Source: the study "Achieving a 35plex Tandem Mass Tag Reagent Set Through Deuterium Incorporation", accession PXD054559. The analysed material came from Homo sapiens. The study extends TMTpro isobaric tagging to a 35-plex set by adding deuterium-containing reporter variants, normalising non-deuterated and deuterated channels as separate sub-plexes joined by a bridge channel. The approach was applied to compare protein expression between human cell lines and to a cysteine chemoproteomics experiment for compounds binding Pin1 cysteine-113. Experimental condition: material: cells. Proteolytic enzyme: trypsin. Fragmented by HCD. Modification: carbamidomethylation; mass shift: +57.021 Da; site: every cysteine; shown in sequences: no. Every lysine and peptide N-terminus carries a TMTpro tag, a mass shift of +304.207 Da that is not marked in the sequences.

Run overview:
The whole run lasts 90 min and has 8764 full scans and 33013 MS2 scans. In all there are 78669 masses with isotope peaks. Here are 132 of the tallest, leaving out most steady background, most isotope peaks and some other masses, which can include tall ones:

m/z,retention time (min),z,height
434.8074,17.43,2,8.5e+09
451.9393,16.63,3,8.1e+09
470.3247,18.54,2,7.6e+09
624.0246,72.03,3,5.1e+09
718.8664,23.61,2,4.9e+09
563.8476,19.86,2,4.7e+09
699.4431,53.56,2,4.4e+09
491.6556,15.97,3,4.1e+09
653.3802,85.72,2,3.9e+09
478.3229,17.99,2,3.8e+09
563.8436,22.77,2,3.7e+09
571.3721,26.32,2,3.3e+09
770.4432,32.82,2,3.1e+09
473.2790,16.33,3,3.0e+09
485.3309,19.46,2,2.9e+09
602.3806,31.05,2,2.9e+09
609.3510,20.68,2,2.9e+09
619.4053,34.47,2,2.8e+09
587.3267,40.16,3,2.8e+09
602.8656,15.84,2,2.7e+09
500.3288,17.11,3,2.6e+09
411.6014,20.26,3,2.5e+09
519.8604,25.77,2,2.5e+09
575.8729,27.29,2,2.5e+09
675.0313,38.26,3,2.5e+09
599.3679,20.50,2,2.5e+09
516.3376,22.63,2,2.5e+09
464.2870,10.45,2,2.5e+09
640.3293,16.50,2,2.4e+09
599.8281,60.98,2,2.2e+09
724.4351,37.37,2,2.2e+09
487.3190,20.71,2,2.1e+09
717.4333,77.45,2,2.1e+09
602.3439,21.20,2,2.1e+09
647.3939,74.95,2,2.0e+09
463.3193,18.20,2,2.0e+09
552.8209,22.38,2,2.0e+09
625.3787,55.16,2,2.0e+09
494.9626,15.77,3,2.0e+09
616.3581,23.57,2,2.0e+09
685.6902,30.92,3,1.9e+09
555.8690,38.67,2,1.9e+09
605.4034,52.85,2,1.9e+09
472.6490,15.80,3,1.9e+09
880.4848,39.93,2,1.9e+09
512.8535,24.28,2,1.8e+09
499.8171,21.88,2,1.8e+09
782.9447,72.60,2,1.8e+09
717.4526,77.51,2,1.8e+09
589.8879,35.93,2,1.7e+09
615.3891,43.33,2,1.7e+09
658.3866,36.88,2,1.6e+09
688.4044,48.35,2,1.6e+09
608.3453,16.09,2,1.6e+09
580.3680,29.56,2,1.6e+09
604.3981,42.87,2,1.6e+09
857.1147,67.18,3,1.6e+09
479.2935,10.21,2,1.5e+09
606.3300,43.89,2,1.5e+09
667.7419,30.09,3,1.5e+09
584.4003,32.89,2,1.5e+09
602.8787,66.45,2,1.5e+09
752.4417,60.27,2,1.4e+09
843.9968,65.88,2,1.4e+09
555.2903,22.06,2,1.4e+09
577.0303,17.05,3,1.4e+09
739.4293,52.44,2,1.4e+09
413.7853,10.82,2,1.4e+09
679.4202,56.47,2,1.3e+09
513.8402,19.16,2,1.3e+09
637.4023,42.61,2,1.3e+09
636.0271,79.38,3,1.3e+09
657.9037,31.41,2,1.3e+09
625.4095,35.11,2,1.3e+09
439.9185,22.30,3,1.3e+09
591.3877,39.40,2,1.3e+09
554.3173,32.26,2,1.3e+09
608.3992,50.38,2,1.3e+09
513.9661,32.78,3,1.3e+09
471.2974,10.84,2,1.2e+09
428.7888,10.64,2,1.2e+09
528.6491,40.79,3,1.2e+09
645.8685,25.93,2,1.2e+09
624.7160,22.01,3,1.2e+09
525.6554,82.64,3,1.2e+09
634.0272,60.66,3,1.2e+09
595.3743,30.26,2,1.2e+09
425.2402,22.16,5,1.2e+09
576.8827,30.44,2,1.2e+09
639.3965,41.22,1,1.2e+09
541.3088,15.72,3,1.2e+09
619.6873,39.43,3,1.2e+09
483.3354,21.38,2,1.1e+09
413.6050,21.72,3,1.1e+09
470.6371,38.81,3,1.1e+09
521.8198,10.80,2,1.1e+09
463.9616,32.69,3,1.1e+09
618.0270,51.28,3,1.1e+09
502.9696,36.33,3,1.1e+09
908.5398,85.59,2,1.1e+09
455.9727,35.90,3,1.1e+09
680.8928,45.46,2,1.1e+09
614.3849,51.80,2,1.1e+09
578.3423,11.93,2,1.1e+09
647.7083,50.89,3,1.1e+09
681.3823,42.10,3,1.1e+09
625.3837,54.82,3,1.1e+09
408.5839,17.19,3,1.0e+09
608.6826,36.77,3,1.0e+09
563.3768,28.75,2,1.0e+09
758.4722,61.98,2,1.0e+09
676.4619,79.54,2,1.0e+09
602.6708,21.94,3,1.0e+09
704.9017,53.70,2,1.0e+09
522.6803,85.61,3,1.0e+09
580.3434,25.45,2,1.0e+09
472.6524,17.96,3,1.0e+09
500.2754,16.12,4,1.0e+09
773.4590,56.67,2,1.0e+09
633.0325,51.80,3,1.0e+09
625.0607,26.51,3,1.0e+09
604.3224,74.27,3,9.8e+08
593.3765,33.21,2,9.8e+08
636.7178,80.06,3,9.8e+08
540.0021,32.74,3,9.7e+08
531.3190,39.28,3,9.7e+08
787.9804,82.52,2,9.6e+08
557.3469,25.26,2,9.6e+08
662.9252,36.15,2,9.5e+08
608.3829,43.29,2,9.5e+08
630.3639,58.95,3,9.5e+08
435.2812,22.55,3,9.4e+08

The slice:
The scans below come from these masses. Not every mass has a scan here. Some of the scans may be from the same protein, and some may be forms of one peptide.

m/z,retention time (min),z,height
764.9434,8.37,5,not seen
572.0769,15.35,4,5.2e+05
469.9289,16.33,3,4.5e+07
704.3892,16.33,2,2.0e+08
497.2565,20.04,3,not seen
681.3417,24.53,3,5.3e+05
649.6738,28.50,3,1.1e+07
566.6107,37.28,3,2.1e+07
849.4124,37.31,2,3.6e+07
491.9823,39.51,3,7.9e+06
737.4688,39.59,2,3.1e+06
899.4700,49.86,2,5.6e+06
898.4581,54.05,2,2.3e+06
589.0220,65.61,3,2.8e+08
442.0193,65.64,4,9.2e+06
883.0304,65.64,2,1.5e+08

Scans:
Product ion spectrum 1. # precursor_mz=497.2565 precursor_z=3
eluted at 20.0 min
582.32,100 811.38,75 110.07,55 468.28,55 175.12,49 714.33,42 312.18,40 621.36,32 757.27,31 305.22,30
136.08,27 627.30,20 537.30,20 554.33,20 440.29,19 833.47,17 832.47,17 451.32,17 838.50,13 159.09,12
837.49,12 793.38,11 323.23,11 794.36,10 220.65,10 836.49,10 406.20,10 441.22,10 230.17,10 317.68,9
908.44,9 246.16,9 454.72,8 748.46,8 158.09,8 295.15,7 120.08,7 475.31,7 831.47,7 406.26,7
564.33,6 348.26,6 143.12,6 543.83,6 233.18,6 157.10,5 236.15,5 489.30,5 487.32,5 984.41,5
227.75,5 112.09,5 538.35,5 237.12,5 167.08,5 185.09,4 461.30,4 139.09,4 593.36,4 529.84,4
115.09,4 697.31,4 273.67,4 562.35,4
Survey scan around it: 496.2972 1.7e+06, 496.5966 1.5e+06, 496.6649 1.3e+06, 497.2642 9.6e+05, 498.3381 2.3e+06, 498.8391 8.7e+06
Candidate sequences:
- YNPPSWEHR | 99%
Protein: Myotubularin-related protein 5 (SBF1, O95248)
Interpreted peaks:
b2 582.32
y6 811.38
Imm-H 110.07
b1 468.28
y1 175.12
y5 714.33
y2 312.18
cleaved tag 305.22
Imm-Y 136.08
y4 627.30
a2 554.33
a1 440.29
Imm-W 159.09
y6-H2O 793.38
y6-NH3 794.36
y6²⁺ 406.20
y3 441.22
y7 908.44
y7²⁺ 454.72
y1-NH3 158.09
y2-NH3 295.15
internal-PS-CO 157.10
Imm-R-NH3 112.09
internal-PS-H2O 167.08
internal-PS 185.09
y5-NH3 697.31

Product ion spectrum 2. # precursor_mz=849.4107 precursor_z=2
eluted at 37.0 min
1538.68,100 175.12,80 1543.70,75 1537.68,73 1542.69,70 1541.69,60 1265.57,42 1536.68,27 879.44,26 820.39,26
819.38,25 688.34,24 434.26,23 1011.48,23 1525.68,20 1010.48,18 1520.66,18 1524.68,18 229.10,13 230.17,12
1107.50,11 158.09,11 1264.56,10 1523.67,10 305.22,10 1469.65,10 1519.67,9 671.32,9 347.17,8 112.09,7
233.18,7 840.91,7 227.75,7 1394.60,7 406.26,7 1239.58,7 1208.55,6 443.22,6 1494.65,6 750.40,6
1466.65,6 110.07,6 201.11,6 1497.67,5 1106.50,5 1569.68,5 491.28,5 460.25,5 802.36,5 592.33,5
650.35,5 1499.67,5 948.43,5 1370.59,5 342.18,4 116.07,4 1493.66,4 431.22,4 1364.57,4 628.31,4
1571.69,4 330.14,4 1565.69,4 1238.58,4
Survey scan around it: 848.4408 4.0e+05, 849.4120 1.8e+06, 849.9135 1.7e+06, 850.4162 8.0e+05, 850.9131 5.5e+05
Candidate sequences:
- EGTGTEMPMIGDR | 99%
Protein: Peptidyl-prolyl cis-trans isomerase FKBP4 (FKBP4, Q02790)
Interpreted peaks:
y1 175.12
b6 879.44
y7 M+1 820.39
y7 819.38
y6 688.34
b1 434.26
b7 M+1 1011.48
b7 1010.48
y1-NH3 158.09
y12 1264.56
cleaved tag 305.22
y6-NH3 671.32
y3 347.17
Imm-R-NH3 112.09
a1 406.26
y4-NH3 443.22
b5 750.40
y10 1106.50
b2 491.28
y4 460.25
y7-NH3 802.36
b3 592.33
y8 948.43
internal-PMI 342.18
y3-NH3 330.14
b9 1238.58

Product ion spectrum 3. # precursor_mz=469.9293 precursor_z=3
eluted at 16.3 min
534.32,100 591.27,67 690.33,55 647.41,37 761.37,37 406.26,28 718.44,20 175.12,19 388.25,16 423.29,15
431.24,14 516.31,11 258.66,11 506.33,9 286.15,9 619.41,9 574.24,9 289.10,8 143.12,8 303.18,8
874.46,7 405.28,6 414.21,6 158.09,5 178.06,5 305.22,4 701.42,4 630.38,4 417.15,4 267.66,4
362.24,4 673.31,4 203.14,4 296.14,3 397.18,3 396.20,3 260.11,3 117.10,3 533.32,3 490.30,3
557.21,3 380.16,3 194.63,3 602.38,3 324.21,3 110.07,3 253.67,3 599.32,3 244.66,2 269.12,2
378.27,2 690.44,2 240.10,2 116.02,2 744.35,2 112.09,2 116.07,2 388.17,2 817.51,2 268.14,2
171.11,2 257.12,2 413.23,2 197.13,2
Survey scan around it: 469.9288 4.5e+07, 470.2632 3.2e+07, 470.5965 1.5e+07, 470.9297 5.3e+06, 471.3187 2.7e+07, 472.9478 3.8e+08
Candidate sequences:
- TQLAVCQQR | 99%
Protein: Peptidyl-prolyl cis-trans isomerase FKBP4 (FKBP4, Q02790)
Interpreted peaks:
b2 534.32
y4 591.27
y5 690.33
b3 647.41
y6 761.37
b1 406.26
b4 718.44
y1 175.12
y3 431.24
b2-H2O 516.31
a2 506.33
y2-NH3 286.15
a3 619.41
y4-NH3 574.24
internal-CQ 289.10
internal-AV-CO 143.12
y2 303.18
y7 874.46
y3-NH3 414.21
y1-NH3 158.09
cleaved tag 305.22
b4-NH3 701.42
b3-NH3 630.38
internal-CQQ 417.15
y5-NH3 673.31
y4²⁺ 296.14
internal-VC 260.11
a1 378.27
y6-NH3 744.35
Imm-R-NH3 112.09
internal-VCQ 388.17
b5 817.51
internal-AV 171.11
internal-QQ 257.12
y3-H2O 413.23

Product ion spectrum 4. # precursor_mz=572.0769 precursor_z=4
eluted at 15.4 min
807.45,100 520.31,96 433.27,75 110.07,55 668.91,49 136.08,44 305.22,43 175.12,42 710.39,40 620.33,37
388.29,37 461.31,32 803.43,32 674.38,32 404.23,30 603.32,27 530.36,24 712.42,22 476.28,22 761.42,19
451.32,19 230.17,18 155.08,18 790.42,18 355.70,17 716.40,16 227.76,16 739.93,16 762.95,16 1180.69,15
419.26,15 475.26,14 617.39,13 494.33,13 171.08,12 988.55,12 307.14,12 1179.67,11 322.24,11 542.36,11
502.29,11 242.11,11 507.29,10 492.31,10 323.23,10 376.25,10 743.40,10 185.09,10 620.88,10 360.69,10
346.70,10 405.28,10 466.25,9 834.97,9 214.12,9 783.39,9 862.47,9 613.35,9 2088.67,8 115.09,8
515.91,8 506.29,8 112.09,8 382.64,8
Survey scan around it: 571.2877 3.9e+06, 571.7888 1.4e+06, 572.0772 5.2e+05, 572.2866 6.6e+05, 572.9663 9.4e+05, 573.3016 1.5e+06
Candidate sequences:
- QSPGSTSPKPPHTLSR | 99%
Protein: Ribosomal RNA-processing protein 8 (RRP8, O43159)
Interpreted peaks:
y7 807.45
b2 520.31
b1 433.27
Imm-H 110.07
y9²⁺ 668.91
cleaved tag 305.22
y1 175.12
y6 710.39
b4 674.38
y7²⁺ 404.23
internal-PK 530.36
y10²⁺ 712.42
y4 476.28
b5 761.42
internal-PG 155.08
y7-NH3 790.42
y6²⁺ 355.70
b9²⁺ 739.93
y11²⁺ 762.95
internal-SPK 617.39
b2-H2O 502.29
internal-SPG 242.11
a2 492.31
b5-H2O 743.40
internal-SP 185.09
y6-H2O²⁺ 346.70
a1 405.28
y13²⁺ 834.97
b6 862.47
y5 613.35
Imm-R-NH3 112.09

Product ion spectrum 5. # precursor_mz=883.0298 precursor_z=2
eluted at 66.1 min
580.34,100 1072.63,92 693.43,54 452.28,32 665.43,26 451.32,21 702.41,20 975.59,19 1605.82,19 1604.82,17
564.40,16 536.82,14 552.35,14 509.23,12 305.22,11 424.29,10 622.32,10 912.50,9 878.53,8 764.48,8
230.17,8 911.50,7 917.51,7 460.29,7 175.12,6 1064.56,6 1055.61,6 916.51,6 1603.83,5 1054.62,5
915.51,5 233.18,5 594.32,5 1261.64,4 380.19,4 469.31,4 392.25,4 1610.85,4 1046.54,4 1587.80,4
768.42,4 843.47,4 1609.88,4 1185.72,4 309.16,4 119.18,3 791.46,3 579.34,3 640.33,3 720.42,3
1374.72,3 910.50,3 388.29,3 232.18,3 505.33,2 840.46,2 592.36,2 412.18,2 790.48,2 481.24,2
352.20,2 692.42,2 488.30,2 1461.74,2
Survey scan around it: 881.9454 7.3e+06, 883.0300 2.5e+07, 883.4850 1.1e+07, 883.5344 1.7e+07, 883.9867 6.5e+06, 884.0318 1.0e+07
Candidate sequences:
- FQIPPNAELK | 99%
Protein: Peptidyl-prolyl cis-trans isomerase FKBP4 (FKBP4, Q02790)
Interpreted peaks:
b2 580.34
b3 693.43
b1 452.28
a3 665.43
y1 451.32
y6 975.59
y2 564.40
y7²⁺ 536.82
a2 552.35
internal-PPNAE 509.23
cleaved tag 305.22
a1 424.29
internal-PPNAEL 622.32
y5 878.53
y4 764.48
y7-NH3 1055.61
y7-H2O 1054.62
internal-PPNA 380.19
y8 1185.72
internal-PPN 309.16
internal-PNAE 412.18
b4 790.48
y6²⁺ 488.30

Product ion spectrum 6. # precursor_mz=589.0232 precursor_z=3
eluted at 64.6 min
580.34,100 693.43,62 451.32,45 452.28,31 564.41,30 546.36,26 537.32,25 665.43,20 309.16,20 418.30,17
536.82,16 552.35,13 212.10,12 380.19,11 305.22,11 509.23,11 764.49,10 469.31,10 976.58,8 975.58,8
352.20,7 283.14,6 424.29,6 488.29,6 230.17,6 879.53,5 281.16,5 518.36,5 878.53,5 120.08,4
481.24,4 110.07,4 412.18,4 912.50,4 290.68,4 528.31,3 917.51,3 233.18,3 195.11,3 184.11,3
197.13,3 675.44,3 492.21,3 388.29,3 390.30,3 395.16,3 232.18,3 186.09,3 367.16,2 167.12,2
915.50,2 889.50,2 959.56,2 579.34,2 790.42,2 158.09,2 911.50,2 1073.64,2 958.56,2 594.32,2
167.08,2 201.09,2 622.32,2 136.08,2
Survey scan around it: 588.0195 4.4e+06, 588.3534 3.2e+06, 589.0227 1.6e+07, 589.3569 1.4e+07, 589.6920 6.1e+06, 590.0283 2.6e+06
The same neutral mass as scan 5, in a different charge state, but 2 min earlier. The peaks in common include scan 5's b3, y1, y2, y4, y5, y6, y6²⁺ and y7²⁺.
Candidate sequences:
- FQIPPNAELK | 99%
Protein: Peptidyl-prolyl cis-trans isomerase FKBP4 (FKBP4, Q02790)
Interpreted peaks:
b2 580.34
b3 693.43
y1 451.32
b1 452.28
y2 564.41
a3 665.43
internal-PPN 309.16
y7²⁺ 536.82
a2 552.35
internal-PN 212.10
internal-PPNA 380.19
cleaved tag 305.22
internal-PPNAE 509.23
y4 764.49
y6 M+1 976.58
y6 975.58
internal-PNA 283.14
a1 424.29
y6²⁺ 488.29
y5 M+1 879.53
y5 878.53
Imm-F 120.08
internal-PNAE 412.18
y7-NH3²⁺ 528.31
internal-PP 195.11
internal-PN-CO 184.11
y3-H2O 675.44
internal-NA 186.09
internal-PP-CO 167.12
internal-NA-CO 158.09
y6-NH3 958.56
internal-AE 201.09
internal-PPNAEL 622.32

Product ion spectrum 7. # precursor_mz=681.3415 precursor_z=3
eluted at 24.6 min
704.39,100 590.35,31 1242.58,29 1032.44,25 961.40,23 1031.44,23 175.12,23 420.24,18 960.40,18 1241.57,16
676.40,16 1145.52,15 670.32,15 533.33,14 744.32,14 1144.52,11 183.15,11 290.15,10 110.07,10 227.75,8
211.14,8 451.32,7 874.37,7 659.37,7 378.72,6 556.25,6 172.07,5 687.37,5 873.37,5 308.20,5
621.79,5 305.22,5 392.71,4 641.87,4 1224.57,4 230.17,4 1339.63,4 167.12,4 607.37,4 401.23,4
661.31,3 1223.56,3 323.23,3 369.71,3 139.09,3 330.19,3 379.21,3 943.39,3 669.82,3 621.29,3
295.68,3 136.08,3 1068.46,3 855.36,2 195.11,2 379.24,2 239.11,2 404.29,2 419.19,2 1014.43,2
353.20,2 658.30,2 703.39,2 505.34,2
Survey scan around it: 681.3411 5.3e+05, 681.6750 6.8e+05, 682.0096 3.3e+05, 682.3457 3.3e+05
Candidate sequences:
- DLGNPPLASESTHEDR | 99%
Protein: Checkpoint protein HUS1 (HUS1, O60921)
Interpreted peaks:
b4 704.39
b3 590.35
y9 M+1 1032.44
y9 1031.44
y1 175.12
b1 420.24
y8 960.40
y11 1241.57
a4 676.40
y10 M+1 1145.52
b2 533.33
y6 744.32
y10 1144.52
internal-PL-CO 183.15
y2 290.15
Imm-H 110.07
internal-PL 211.14
y4 556.25
internal-GN 172.07
b4-NH3 687.37
y7 873.37
internal-PPL 308.20
cleaved tag 305.22
y11-H2O M+1 1224.57
internal-PP-CO 167.12
y12-NH3²⁺ 661.31
y11-H2O 1223.56
y12²⁺ 669.82
y11²⁺ 621.29
y7-H2O 855.36
internal-PP 195.11
internal-PPLA 379.24
internal-TH 239.11
y3 419.19
a2 505.34

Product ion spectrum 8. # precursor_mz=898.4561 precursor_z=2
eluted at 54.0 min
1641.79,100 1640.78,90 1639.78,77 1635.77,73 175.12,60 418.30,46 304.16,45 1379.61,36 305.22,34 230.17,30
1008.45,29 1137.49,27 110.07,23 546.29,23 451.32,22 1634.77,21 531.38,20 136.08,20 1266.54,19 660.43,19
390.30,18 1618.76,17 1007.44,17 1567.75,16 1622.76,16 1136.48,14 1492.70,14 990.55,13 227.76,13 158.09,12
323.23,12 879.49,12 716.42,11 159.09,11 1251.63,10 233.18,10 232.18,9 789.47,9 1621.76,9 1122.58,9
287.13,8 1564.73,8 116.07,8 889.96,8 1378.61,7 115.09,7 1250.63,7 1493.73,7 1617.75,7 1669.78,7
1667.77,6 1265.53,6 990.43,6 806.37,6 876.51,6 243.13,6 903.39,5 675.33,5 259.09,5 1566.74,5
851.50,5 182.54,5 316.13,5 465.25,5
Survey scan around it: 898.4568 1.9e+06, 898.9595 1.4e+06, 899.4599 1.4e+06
Candidate sequences:
- LLEESNMELEER | 99%
Protein: Kinesin-like protein KIF3A (KIF3A, Q9Y496)
Interpreted peaks:
y1 175.12
b1 418.30
y2 304.16
cleaved tag 305.22
y4 546.29
b2 531.38
b3 660.43
a1 390.30
y8 1007.44
y9 1136.48
b6 990.55
y1-NH3 158.09
b8 M+1 1251.63
b4 789.47
y2-NH3 287.13
precursor-NH3²⁺ 889.96
y11 1378.61
b8 1250.63
y10 1265.53
y8-NH3 990.43
y6 806.37
b5 876.51
y7-NH3 903.39
y5 675.33

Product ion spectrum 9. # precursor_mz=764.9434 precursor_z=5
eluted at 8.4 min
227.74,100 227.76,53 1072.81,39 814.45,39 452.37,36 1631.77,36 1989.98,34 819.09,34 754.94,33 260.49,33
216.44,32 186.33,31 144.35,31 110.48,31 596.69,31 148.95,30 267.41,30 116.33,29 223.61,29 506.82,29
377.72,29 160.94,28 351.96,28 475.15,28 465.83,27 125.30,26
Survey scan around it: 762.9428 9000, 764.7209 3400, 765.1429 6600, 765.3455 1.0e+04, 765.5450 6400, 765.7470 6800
Candidate sequences: unassigned

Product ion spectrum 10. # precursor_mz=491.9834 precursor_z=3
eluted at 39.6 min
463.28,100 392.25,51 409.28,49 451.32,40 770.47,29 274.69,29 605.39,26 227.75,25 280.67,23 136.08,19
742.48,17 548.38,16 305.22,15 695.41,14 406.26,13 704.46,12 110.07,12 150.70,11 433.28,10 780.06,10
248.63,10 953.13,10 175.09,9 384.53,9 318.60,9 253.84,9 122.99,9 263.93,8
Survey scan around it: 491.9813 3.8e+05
Candidate sequences:
- TGPPLVGPK | 99%
Protein: Ribosomal RNA-processing protein 8 (RRP8, O43159)
Interpreted peaks:
b2 463.28
y5²⁺ 409.28
y1 451.32
b5 770.47
y2²⁺ 274.69
y3 605.39
a5 742.48
y2 548.38
cleaved tag 305.22
b1 406.26
y4 704.46

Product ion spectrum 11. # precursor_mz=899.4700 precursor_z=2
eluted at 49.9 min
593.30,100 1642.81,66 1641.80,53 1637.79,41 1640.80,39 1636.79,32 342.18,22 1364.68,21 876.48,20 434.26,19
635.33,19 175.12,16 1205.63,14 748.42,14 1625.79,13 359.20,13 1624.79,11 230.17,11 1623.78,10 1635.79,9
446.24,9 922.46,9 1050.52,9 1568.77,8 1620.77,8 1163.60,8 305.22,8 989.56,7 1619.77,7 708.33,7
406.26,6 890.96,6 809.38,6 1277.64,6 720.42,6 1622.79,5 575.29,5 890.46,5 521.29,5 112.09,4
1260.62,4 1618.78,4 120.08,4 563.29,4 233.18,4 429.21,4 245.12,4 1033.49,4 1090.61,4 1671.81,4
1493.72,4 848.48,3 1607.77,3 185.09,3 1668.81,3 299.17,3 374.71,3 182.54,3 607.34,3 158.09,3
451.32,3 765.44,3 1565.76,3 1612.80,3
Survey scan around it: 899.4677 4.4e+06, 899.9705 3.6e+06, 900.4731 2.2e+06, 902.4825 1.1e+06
Candidate sequences:
- ESNLQLTDFSPSR | 99%
Protein: Actin maturation protease (ACTMAP, Q5BKX5)
Interpreted peaks:
y5 593.30
y3-NH3 342.18
y12 1364.68
b5 876.48
b1 434.26
b3 635.33
y1 175.12
b8 1205.63
b4 748.42
y3 359.20
y4 446.24
y8 922.46
y9 1050.52
y10 1163.60
cleaved tag 305.22
b6 989.56
y6 708.33
a1 406.26
precursor-NH3²⁺ 890.96
y7 809.38
y11 1277.64
a4 720.42
y5-H2O 575.29
precursor-H2O²⁺ 890.46
b2 521.29
Imm-R-NH3 112.09
y11-NH3 1260.62
Imm-F 120.08
y4-NH3 429.21
y2-NH3 245.12
y9-NH3 1033.49
b7 1090.61
a5 848.48
internal-SP 185.09
a3 607.34
y1-NH3 158.09

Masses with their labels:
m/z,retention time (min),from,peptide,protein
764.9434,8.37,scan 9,unassigned,-
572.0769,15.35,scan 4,QSPGSTSPKPPHTLSR,RRP8
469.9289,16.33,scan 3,TQLAVCQQR,FKBP4
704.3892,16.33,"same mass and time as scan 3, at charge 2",TQLAVCQQR,FKBP4
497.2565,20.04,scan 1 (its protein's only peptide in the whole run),YNPPSWEHR,SBF1 (rests on one peptide)
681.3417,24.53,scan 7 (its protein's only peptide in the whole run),DLGNPPLASESTHEDR,HUS1 (rests on one peptide)
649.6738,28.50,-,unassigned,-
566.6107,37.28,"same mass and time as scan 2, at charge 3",EGTGTEMPMIGDR,FKBP4
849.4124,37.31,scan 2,EGTGTEMPMIGDR,FKBP4
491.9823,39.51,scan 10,TGPPLVGPK,RRP8
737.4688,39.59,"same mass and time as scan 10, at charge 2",TGPPLVGPK,RRP8
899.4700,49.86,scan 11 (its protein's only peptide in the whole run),ESNLQLTDFSPSR,ACTMAP (rests on one peptide)
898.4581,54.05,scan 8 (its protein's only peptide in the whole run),LLEESNMELEER,KIF3A (rests on one peptide)
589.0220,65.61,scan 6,FQIPPNAELK,FKBP4
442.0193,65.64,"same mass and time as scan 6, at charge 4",FQIPPNAELK,FKBP4
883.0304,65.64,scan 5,FQIPPNAELK,FKBP4

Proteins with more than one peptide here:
- Scans 2, 3, 5 and 6: 3 peptides of Peptidyl-prolyl cis-trans isomerase FKBP4 (FKBP4, Q02790). These scans cover residues 40-52, 235-244 and 391-399 of its 459 residues.
- Scans 4 and 10: 2 peptides of Ribosomal RNA-processing protein 8 (RRP8, O43159). These scans cover residues 170-185 and 432-440 of its 456 residues.